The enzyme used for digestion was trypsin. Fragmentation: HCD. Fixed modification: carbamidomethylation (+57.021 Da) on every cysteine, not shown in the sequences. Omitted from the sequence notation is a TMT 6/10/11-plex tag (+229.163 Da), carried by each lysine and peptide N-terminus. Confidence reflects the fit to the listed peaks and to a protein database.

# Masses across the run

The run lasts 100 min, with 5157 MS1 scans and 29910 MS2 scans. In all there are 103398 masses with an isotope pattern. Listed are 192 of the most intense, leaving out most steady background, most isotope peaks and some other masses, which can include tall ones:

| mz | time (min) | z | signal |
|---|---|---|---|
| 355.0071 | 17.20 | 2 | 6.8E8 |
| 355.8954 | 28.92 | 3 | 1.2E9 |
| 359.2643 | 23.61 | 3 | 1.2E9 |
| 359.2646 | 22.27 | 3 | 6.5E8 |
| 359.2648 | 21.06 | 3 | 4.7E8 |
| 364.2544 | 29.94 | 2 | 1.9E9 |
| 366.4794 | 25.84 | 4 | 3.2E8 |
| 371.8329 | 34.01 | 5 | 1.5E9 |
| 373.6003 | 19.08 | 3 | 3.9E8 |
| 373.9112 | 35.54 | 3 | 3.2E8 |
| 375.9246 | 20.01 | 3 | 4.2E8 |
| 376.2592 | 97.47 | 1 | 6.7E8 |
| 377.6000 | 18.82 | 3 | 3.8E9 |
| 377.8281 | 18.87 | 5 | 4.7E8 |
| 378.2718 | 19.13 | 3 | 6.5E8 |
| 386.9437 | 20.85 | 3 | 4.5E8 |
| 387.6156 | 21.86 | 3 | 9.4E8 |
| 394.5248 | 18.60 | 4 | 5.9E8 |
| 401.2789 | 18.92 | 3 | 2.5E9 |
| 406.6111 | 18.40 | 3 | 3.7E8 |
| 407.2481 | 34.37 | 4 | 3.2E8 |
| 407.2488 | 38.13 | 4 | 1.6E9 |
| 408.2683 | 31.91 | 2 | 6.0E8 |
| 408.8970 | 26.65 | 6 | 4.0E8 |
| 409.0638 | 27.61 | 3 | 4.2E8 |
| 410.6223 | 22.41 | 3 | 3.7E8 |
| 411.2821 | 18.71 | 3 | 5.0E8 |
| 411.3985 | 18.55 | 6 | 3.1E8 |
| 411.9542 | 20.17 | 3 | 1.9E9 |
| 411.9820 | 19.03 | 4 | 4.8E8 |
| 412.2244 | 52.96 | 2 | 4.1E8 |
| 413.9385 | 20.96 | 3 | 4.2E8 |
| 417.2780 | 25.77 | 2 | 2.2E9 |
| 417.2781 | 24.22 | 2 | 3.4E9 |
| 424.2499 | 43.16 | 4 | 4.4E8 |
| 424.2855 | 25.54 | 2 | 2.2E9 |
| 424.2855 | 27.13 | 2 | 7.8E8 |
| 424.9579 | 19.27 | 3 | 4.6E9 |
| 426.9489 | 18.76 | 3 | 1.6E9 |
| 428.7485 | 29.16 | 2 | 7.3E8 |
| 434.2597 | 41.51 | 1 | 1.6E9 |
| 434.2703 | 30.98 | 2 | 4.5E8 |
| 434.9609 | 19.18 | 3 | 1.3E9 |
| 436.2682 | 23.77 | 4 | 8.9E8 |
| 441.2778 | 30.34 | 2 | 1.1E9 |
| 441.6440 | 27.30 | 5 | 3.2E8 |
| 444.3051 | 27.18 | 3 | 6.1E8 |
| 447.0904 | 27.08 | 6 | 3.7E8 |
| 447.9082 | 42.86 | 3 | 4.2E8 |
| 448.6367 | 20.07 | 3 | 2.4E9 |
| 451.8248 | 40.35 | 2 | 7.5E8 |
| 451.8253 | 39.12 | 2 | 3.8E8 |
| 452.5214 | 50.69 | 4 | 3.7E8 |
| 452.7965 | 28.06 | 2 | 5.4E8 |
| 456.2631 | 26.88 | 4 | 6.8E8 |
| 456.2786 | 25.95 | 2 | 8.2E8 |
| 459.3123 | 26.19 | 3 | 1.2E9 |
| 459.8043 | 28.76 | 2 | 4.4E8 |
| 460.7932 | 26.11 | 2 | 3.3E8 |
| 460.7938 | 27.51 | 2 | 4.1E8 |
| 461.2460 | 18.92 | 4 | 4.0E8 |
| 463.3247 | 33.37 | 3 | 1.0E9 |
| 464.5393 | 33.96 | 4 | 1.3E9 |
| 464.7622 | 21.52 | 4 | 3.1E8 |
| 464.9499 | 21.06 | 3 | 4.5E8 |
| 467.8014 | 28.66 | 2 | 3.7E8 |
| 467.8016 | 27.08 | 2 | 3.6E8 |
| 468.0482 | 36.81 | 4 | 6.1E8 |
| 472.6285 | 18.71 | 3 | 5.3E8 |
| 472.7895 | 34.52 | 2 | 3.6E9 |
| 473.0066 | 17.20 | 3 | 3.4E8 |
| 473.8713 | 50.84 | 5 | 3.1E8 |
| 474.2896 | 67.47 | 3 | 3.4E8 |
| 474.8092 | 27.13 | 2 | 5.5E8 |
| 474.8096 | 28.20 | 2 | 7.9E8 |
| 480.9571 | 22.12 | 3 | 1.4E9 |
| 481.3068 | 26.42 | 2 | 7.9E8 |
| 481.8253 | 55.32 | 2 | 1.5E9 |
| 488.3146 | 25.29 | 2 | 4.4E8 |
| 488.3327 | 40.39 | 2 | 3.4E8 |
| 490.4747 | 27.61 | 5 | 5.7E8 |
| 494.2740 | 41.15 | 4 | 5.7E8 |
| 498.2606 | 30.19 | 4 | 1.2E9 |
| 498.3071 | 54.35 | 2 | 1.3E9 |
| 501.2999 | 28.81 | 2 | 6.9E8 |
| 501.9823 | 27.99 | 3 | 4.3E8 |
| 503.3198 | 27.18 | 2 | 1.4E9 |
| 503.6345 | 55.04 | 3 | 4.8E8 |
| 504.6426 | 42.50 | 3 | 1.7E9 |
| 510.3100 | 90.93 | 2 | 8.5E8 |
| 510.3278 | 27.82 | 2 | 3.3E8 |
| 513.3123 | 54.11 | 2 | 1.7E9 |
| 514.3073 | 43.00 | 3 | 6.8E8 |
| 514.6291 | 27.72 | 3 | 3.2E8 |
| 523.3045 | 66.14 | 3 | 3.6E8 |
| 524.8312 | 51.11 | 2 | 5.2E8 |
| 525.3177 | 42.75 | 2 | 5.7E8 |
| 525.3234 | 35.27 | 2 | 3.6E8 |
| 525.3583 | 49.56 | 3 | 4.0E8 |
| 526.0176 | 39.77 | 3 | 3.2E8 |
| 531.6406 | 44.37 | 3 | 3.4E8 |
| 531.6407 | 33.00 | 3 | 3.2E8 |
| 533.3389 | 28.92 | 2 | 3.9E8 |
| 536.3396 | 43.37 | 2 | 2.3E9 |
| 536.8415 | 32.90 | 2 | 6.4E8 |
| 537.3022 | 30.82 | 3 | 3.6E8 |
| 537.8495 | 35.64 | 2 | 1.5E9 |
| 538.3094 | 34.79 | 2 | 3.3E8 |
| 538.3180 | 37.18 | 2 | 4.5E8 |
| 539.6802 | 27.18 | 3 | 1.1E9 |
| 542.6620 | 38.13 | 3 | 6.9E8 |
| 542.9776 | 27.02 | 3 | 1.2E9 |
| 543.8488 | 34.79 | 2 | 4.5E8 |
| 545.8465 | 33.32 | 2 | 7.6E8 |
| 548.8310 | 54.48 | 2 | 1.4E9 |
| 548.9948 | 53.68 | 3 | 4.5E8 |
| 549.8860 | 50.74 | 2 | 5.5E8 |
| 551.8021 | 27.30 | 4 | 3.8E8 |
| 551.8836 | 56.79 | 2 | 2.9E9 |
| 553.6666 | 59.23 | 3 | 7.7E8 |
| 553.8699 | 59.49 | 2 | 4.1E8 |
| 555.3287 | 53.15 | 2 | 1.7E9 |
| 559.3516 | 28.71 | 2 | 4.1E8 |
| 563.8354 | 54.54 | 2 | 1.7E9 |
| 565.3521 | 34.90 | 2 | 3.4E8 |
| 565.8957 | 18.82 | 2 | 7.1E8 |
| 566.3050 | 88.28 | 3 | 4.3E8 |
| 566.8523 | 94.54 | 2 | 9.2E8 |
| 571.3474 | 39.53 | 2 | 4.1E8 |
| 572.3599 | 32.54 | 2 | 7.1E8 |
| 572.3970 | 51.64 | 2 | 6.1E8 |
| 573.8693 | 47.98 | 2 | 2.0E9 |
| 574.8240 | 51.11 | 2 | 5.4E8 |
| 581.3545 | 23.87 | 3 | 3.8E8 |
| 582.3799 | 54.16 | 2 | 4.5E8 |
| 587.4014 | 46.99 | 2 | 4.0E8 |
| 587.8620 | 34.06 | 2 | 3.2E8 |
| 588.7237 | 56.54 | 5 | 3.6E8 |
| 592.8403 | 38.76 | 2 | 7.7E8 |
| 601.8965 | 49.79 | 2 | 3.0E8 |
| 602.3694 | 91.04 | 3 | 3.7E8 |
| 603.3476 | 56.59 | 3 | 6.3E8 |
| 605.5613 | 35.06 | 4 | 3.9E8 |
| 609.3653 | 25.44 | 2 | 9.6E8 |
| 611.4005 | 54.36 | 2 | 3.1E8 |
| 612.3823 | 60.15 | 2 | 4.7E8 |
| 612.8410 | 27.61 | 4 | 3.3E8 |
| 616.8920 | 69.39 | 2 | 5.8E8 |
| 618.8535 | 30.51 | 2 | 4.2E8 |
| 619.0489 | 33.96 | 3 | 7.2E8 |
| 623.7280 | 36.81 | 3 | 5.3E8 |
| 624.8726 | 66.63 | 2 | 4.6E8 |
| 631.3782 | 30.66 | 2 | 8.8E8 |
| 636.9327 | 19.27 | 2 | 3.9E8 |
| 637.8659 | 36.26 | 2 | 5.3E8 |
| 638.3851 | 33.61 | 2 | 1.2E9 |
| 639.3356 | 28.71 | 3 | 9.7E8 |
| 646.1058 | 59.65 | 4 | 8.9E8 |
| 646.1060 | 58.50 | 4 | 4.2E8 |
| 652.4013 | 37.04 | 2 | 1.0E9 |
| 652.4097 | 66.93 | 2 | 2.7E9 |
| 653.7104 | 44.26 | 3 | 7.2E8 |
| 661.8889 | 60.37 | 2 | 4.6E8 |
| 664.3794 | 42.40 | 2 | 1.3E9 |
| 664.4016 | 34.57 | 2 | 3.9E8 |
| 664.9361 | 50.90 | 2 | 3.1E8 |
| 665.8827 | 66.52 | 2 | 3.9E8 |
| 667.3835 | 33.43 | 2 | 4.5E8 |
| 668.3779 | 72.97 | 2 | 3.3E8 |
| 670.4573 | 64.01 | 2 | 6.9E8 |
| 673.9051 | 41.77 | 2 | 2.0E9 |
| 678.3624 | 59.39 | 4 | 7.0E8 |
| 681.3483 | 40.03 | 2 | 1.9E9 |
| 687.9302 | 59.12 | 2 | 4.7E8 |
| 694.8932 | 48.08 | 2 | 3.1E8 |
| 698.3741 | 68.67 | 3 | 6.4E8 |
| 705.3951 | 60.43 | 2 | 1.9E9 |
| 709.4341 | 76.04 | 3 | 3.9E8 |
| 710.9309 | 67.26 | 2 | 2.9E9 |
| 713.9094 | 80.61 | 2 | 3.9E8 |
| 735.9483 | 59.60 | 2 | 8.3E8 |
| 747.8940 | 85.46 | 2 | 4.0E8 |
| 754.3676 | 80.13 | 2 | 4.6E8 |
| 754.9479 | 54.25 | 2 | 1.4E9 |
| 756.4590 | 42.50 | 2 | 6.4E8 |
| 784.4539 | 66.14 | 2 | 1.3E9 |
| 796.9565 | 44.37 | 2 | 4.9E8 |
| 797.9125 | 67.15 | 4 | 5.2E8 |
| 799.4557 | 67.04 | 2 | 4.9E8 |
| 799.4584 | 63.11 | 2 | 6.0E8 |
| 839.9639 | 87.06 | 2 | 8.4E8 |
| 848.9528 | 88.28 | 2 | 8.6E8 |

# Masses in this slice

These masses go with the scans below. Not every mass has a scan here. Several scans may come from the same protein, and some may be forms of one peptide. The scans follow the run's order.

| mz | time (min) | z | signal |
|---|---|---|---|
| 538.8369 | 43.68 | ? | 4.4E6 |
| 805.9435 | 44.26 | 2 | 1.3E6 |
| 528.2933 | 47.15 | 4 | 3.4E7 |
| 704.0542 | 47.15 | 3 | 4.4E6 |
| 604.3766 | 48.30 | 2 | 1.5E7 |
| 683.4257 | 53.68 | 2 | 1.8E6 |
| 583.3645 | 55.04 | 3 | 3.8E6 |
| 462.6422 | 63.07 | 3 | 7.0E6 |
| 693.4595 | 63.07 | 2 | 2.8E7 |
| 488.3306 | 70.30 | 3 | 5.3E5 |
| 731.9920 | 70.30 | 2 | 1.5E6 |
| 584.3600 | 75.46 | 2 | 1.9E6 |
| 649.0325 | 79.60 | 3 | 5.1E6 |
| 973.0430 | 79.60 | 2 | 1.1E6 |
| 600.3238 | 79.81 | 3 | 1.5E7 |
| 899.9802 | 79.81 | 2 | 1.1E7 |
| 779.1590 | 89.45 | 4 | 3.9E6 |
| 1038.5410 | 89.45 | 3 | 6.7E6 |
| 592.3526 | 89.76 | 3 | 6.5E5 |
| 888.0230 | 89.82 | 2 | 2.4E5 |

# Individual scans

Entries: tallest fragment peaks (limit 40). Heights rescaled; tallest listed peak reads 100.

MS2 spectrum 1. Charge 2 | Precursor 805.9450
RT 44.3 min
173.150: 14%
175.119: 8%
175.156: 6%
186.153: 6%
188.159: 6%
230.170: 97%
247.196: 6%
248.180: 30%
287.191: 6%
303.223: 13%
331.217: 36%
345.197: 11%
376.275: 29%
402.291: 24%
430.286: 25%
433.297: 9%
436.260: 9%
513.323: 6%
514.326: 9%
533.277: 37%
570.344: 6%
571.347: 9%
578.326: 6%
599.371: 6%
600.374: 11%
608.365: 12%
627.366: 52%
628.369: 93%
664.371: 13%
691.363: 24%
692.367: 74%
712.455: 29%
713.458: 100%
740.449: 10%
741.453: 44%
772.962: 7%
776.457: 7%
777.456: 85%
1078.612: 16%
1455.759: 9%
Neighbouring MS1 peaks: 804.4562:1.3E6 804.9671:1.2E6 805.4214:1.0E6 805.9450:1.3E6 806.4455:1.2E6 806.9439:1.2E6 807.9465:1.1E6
Sequence: TSN(+0.98)GTNVVTMK
Reliability: toss-up
Marked peaks:
230.170: whole tag
303.223: a1
331.217: b1
376.275: y1
533.277: b3
608.365: y3
1078.612: y8

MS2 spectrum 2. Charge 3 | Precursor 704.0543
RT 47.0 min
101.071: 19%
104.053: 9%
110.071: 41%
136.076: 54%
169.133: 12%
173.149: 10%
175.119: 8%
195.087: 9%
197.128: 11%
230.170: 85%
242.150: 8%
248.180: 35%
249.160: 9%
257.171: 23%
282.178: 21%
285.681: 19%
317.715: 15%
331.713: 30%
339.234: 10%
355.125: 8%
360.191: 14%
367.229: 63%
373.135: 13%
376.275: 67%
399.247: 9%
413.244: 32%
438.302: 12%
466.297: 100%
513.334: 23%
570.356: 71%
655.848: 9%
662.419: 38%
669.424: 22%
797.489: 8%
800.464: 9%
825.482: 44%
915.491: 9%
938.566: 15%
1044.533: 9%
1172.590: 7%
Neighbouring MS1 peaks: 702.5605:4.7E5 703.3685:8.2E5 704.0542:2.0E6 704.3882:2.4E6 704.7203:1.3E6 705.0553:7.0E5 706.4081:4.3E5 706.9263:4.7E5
Sequence: HVPVYIQEDMVGHK
Reliability: near certain
Marked peaks:
101.071: Q immonium
104.053: M immonium
110.071: H immonium
136.076: Y immonium
169.133: int VP-CO
195.087: int GH
197.128: int VP
230.170: whole tag
242.150: int IQ
257.171: y2^2
282.178: b3^2
285.681: y3^2
331.713: b4^2
339.234: a1
355.125: int QED-H2O
360.191: int PVY
367.229: b1
373.135: int QED
376.275: y1
413.244: b5^2
438.302: a2
466.297: b2
513.334: y2
570.356: y3
655.848: b9^2
662.419: b4
669.424: y4
797.489: a5
800.464: y5
825.482: b5
915.491: y6
938.566: b6
1044.533: y7
1172.590: y8

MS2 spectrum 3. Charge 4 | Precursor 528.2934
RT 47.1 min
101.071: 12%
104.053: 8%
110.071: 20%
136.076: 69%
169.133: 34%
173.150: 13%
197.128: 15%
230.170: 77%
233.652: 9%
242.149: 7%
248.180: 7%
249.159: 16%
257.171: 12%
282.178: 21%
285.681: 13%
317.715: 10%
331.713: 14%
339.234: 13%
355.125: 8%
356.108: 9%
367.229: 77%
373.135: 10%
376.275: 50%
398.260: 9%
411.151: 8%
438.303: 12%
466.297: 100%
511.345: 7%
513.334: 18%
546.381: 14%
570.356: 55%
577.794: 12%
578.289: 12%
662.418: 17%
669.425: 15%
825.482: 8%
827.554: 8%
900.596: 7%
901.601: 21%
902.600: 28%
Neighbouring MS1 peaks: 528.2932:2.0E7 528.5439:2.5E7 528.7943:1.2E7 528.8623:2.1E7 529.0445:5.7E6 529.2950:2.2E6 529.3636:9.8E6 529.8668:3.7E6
Same neutral mass as scan 2, in a different charge state and at about the same time. Recurring here: that scan's b4^2, b5, y1, y2, y2^2, y3, y3^2 and y4.
Sequence: HVPVYIQEDMVGHK
Reliability: near certain
Marked peaks:
101.071: Q immonium
104.053: M immonium
110.071: H immonium
136.076: Y immonium
169.133: int VP-CO
197.128: int VP
230.170: whole tag
233.652: b2^2
242.149: int IQ
257.171: y2^2
282.178: b3^2
285.681: y3^2
331.713: b4^2
339.234: a1
355.125: int QED-H2O
367.229: b1
373.135: int QED
376.275: y1
438.303: a2
466.297: b2
513.334: y2
570.356: y3
577.794: y8-H2O^2
578.289: y8-NH3^2
662.418: b4
669.425: y4
825.482: b5

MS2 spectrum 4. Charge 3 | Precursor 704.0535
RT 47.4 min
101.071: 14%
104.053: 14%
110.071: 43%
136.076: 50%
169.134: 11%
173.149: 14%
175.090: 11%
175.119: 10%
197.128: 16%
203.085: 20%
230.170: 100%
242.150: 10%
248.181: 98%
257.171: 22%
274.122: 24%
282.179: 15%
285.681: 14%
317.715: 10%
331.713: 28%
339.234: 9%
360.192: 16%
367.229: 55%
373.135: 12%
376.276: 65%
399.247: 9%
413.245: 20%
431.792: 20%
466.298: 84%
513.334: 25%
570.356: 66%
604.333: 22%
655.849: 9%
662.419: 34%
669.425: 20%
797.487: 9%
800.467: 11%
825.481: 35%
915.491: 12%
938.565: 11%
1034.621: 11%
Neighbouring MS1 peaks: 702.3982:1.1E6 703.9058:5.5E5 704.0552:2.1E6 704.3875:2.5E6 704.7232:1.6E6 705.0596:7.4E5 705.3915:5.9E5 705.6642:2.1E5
Same precursor as scan 2 and at about the same time. Recurring here: that scan's y1, y2, y2^2, y3, y3^2, y4, y5 and y6.
Sequence: HVPVYIQEDMVGHK
Reliability: near certain
Marked peaks:
101.071: Q immonium
104.053: M immonium
110.071: H immonium
136.076: Y immonium
169.134: int VP-CO
197.128: int VP
230.170: whole tag
242.150: int IQ
257.171: y2^2
282.179: b3^2
285.681: y3^2
331.713: b4^2
339.234: a1
360.192: int PVY
367.229: b1
373.135: int QED
376.276: y1
413.245: b5^2
466.298: b2
513.334: y2
570.356: y3
655.849: b9^2
662.419: b4
669.425: y4
797.487: a5
800.467: y5
825.481: b5
915.491: y6
938.565: b6

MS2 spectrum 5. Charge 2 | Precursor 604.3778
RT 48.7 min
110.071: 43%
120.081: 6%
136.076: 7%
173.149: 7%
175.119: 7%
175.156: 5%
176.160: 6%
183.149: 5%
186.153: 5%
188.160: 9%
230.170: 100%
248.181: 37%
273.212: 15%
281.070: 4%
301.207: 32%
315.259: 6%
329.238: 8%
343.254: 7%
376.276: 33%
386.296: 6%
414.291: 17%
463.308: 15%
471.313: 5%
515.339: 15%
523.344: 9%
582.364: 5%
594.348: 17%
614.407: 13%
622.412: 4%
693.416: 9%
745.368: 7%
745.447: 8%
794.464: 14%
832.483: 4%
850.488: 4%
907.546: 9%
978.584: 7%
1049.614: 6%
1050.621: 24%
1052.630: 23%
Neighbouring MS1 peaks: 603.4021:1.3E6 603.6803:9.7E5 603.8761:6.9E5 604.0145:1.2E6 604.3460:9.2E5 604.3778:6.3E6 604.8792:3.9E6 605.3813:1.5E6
Sequence: LATVMSK
Reliability: near certain
Marked peaks:
230.170: whole tag
315.259: a1
343.254: b1
376.276: y1
386.296: a2
414.291: b2
463.308: y2
515.339: b3
594.348: y3
614.407: b4
693.416: y4
745.447: b5
794.464: y5
832.483: b6

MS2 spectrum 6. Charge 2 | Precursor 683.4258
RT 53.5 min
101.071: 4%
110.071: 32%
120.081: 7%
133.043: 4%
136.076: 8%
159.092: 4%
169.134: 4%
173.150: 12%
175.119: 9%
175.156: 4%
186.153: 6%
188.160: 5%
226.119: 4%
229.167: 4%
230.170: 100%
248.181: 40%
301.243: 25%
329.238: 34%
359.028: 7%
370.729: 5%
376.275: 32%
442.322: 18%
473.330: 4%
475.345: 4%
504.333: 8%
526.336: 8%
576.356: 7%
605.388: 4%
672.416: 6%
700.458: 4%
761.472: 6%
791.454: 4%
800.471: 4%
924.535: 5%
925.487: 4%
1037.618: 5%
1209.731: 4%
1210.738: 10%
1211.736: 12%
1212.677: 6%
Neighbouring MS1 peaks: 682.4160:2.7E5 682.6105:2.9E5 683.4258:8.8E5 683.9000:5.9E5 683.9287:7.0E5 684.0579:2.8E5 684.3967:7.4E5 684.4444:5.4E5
Sequence: VLYGSLQK
Reliability: near certain
Marked peaks:
101.071: Q immonium
136.076: Y immonium
230.170: whole tag
301.243: a1
329.238: b1
376.275: y1
442.322: b2
504.333: y2
605.388: b3
761.472: y5
924.535: y6
1037.618: y7

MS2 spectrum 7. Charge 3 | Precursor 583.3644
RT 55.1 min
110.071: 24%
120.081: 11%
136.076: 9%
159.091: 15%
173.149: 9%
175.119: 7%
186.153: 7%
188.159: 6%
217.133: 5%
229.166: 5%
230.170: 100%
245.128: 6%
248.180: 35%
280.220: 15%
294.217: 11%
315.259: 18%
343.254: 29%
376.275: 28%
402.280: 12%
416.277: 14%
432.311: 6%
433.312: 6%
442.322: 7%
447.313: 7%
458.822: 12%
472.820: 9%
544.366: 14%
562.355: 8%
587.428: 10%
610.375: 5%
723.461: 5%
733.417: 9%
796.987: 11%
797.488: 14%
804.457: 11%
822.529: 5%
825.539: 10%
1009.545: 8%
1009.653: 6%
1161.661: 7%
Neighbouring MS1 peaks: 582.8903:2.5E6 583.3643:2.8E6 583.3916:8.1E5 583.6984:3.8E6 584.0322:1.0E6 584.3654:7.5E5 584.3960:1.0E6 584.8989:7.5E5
Sequence: KPFIAGNWK
Reliability: near certain
Marked peaks:
120.081: F immonium
159.091: W immonium
230.170: whole tag
294.217: b1^2
376.275: y1
416.277: b3^2
472.820: b4^2
562.355: y2
587.428: b1
733.417: y4
804.457: y5
1161.661: y8

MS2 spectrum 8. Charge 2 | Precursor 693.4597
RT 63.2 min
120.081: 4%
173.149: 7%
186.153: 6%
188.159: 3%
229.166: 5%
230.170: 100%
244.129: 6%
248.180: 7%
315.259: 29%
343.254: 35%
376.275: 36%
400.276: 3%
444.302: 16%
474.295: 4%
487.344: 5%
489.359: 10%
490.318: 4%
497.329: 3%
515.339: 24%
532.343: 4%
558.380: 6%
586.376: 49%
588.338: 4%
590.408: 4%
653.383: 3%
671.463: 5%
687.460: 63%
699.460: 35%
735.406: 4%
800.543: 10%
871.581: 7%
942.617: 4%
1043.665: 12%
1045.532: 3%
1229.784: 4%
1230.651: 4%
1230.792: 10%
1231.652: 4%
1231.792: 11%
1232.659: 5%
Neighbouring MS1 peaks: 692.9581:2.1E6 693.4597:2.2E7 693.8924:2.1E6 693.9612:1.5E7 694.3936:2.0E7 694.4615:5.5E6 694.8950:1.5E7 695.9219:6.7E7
Sequence: ITAALPTIK
Reliability: near certain
Marked peaks:
230.170: whole tag
244.129: int TAA
315.259: a1
343.254: b1
376.275: y1
444.302: b2
487.344: a3
489.359: y2
497.329: b3-H2O
515.339: b3
558.380: a4
586.376: b4
590.408: y3
671.463: a5
687.460: y4
699.460: b5
800.543: y5
871.581: y6
942.617: y7
1043.665: y8
Probable co-eluting peptide: LMNFYNK (2+, m/z 694.39): b2 474.295, y2 490.318, b3 588.338, y3 653.383, b4 735.406, y6 1045.532

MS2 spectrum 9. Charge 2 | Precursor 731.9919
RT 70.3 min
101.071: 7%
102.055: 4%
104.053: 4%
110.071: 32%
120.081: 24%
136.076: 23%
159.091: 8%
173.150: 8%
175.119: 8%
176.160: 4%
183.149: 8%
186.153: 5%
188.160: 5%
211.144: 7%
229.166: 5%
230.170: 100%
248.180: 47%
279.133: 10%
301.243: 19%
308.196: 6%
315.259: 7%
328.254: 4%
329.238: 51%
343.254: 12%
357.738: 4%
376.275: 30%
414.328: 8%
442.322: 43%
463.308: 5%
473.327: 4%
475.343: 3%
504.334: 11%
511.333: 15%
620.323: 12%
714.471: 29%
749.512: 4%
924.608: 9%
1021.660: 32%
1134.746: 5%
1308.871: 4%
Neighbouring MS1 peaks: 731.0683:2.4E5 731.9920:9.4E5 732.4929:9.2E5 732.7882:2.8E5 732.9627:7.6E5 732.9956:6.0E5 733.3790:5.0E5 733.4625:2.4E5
Sequence: VLPPLPIQK
Reliability: near certain
Marked peaks:
101.071: Q immonium
183.149: int LP-CO
211.144: int LP
230.170: whole tag
301.243: a1
308.196: int LPP
329.238: b1
357.738: y4^2
376.275: y1
414.328: a2
442.322: b2
504.334: y2
511.333: y7^2
714.471: y4
749.512: b5
924.608: y6
1021.660: y7
1134.746: y8

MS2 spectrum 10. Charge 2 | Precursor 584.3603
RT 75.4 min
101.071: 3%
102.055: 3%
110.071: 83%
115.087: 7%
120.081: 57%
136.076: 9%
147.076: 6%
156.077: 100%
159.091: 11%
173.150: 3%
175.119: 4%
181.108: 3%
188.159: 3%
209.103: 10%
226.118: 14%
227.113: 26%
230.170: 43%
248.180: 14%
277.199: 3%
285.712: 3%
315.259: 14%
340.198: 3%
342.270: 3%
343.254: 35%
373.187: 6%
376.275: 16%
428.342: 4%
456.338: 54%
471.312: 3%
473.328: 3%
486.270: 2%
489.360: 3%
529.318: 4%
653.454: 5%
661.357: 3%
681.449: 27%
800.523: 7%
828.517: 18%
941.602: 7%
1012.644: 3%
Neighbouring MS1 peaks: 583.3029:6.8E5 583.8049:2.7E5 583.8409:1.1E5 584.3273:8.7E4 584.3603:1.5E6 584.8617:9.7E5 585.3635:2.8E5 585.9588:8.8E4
Sequence: IIPQFLAH
Reliability: near certain
Marked peaks:
101.071: Q immonium
110.071: H immonium
120.081: F immonium
156.077: y1
209.103: y2-H2O
226.118: int PQ
227.113: y2
230.170: whole tag
315.259: a1
340.198: y3
343.254: b1
373.187: int PQF
428.342: a2
456.338: b2
486.270: int IPQF
653.454: a4
681.449: b4
800.523: a5
828.517: b5
941.602: b6
1012.644: b7

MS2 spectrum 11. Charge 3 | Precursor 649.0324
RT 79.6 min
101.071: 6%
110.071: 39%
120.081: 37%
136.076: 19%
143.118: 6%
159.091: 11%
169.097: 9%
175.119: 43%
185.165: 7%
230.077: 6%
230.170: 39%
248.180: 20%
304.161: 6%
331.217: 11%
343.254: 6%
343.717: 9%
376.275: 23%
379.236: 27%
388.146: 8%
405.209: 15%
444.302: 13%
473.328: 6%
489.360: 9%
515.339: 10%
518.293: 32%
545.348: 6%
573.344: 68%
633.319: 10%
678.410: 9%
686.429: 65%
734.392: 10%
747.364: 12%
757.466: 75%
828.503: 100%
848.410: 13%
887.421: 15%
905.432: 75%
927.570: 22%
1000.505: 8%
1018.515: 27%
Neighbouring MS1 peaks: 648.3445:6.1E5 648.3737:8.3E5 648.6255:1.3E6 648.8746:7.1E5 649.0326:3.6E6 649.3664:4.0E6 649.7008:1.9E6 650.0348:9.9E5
Sequence: TLEIAAVLGTNDITER
Reliability: near certain
Marked peaks:
175.119: y1
230.077: int ND
230.170: whole tag
304.161: y2
331.217: b1
388.146: int GTND
405.209: y3
444.302: b2
518.293: y4
545.348: a3
573.344: b3
633.319: y5
686.429: b4
747.364: y6
757.466: b5
828.503: b6
848.410: y7
887.421: y8-H2O
905.432: y8
927.570: b7
1000.505: y9-H2O
1018.515: y9

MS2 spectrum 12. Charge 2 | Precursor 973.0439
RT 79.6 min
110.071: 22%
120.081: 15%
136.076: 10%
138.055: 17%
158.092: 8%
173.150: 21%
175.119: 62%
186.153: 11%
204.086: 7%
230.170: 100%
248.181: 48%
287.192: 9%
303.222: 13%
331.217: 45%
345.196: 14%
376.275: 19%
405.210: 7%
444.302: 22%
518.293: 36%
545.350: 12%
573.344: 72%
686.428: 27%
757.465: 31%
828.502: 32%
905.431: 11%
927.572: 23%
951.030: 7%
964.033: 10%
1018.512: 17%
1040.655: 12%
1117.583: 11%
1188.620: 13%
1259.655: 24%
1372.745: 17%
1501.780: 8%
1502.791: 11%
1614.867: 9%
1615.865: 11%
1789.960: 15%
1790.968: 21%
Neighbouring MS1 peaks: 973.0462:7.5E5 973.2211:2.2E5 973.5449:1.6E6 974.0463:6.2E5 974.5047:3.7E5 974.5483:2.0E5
Same neutral mass as scan 11, in a different charge state and at about the same time. Shared peaks include scan 11's b5, b6, b7, y1, y3, y4, y8 and y9.
Sequence: TLEIAAVLGTNDITER
Reliability: near certain
Marked peaks:
158.092: y1-NH3
175.119: y1
230.170: whole tag
303.222: a1
331.217: b1
405.210: y3
444.302: b2
518.293: y4
545.350: a3
573.344: b3
686.428: b4
757.465: b5
828.502: b6
905.431: y8
927.572: b7
964.033: precursor-H2O^2
1018.512: y9
1040.655: b8
1117.583: y10
1188.620: y11
1259.655: y12
1372.745: y13
1501.780: y14
1502.791: y14 isotope
1614.867: y15
1615.865: y15 isotope

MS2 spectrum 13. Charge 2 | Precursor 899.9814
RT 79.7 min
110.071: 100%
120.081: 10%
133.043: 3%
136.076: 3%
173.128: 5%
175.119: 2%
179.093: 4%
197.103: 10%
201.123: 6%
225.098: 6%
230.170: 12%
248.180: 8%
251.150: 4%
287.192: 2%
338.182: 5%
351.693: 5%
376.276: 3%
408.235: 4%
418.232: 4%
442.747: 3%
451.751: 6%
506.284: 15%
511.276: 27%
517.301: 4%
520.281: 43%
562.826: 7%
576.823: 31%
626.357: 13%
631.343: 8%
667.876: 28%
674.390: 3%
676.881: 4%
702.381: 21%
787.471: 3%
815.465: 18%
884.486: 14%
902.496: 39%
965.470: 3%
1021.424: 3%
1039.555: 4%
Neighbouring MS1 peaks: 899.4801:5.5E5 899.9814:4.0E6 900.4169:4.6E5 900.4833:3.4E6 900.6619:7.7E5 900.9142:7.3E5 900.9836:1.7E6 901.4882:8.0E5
Sequence: GMVNAISHLVTVEEA
Reliability: near certain
Marked peaks:
110.071: H immonium
173.128: int IS-CO
197.103: int SH-CO
201.123: int IS
225.098: int SH
230.170: whole tag
251.150: int HL
287.192: b1
338.182: int ISH
418.232: b2
511.276: b8-H2O^2
517.301: b3
520.281: b8^2
576.823: b9^2
626.357: b10^2
631.343: b4
667.876: b11-H2O^2
674.390: a5
676.881: b11^2
702.381: b5
787.471: a6
815.465: b6
884.486: b7-H2O
902.496: b7
1039.555: b8

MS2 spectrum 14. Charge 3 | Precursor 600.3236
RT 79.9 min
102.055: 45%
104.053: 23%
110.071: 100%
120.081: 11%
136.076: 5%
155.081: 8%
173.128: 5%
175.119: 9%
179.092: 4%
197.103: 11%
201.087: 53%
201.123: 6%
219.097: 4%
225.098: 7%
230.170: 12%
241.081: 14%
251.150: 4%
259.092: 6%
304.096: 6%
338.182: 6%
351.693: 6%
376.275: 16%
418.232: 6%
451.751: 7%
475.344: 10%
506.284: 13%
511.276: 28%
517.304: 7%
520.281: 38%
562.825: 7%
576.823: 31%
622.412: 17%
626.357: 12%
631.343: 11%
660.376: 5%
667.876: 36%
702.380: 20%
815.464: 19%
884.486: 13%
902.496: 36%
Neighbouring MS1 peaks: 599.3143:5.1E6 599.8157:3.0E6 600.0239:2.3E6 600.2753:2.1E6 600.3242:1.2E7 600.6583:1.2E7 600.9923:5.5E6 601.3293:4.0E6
Same neutral mass as scan 13, at another charge and at about the same time. Shared peaks include that scan's b3, b4, b5, b6, b7, b8^2, b9^2 and b10^2.
Sequence: GMVNAISHLVTVEEA
Reliability: near certain
Marked peaks:
102.055: E immonium
104.053: M immonium
110.071: H immonium
173.128: int IS-CO
197.103: int SH-CO
201.087: y2-H2O
201.123: int IS
219.097: y2
225.098: int SH
230.170: whole tag
241.081: int EE-H2O
251.150: int HL
259.092: int EE
338.182: int ISH
418.232: b2
511.276: b8-H2O^2
517.304: b3
520.281: b8^2
576.823: b9^2
626.357: b10^2
631.343: b4
667.876: b11-H2O^2
702.380: b5
815.464: b6
884.486: b7-H2O
902.496: b7

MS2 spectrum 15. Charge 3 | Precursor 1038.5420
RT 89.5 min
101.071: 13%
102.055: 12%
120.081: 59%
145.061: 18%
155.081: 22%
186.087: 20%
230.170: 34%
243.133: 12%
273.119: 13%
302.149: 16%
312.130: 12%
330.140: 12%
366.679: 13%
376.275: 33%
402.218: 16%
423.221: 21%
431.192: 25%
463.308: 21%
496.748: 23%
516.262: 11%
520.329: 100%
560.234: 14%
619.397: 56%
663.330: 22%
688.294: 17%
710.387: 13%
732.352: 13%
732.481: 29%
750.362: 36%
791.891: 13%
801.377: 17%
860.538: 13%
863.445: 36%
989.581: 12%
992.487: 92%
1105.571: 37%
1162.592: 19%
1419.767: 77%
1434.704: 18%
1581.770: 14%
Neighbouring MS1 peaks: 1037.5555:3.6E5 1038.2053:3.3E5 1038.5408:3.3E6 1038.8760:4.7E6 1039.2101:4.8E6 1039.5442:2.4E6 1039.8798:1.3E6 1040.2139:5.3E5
Sequence: GDNFSLELGSGQFIPGFEEQLVGSK
Reliability: near certain
Marked peaks:
101.071: Q immonium
102.055: E immonium
120.081: F immonium
145.061: int GS
155.081: int PG
186.087: int GQ
230.170: whole tag
243.133: int LE
273.119: int SGQ
302.149: int PGF
330.140: int GSGQ
376.275: y1
402.218: b2
431.192: int PGFE
463.308: y2
516.262: b3
520.329: y3
560.234: int PGFEE
619.397: y4
663.330: b4
688.294: int PGFEEQ
710.387: y11^2
732.352: b5-H2O
732.481: y5
750.362: b5
860.538: y6
863.445: b6
989.581: y7
992.487: b7
1105.571: b8
1162.592: b9
1419.767: y11
1434.704: b12
1581.770: b13

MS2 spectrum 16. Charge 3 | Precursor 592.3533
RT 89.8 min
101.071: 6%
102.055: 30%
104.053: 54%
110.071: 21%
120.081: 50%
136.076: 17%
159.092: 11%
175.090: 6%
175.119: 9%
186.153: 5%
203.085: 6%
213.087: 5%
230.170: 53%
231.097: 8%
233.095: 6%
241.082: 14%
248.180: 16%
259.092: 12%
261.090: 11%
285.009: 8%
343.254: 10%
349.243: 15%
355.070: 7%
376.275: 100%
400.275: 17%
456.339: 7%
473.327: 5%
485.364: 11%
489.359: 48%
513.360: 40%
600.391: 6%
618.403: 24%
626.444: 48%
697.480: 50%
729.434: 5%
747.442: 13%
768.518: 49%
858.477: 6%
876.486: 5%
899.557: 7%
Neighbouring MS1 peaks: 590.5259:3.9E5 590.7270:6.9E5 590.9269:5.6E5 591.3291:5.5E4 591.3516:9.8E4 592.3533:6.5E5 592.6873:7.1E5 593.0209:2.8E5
Sequence: IGIIAAMEEELK
Reliability: near certain
Marked peaks:
102.055: E immonium
104.053: M immonium
175.090: int AM-CO
203.085: int AM
230.170: whole tag
231.097: int EE-CO
233.095: int ME-CO
241.082: int EE-H2O
259.092: int EE
261.090: int ME
343.254: b1
376.275: y1
400.275: b2
485.364: a3
489.359: y2
513.360: b3
600.391: y3-H2O
618.403: y3
626.444: b4
697.480: b5
729.434: y4-H2O
747.442: y4
768.518: b6
858.477: y5-H2O
876.486: y5
899.557: b7

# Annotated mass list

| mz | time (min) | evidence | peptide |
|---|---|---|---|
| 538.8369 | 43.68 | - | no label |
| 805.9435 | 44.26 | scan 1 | TSN(+0.98)GTNVVTMK (only a guess) |
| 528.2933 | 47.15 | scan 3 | HVPVYIQEDMVGHK |
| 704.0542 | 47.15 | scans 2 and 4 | HVPVYIQEDMVGHK |
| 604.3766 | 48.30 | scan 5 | LATVMSK |
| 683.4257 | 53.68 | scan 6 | VLYGSLQK |
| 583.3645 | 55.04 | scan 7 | KPFIAGNWK |
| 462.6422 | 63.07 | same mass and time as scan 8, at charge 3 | ITAALPTIK |
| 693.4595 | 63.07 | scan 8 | ITAALPTIK |
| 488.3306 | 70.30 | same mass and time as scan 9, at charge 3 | VLPPLPIQK |
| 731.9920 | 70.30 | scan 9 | VLPPLPIQK |
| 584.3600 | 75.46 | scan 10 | IIPQFLAH |
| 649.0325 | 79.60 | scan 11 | TLEIAAVLGTNDITER |
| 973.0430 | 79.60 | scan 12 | TLEIAAVLGTNDITER |
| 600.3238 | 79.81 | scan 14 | GMVNAISHLVTVEEA |
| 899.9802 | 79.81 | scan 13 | GMVNAISHLVTVEEA |
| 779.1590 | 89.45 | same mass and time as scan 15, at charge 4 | GDNFSLELGSGQFIPGFEEQLVGSK |
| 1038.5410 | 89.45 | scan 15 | GDNFSLELGSGQFIPGFEEQLVGSK |
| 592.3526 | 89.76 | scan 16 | IGIIAAMEEELK |
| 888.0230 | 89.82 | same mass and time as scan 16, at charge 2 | IGIIAAMEEELK |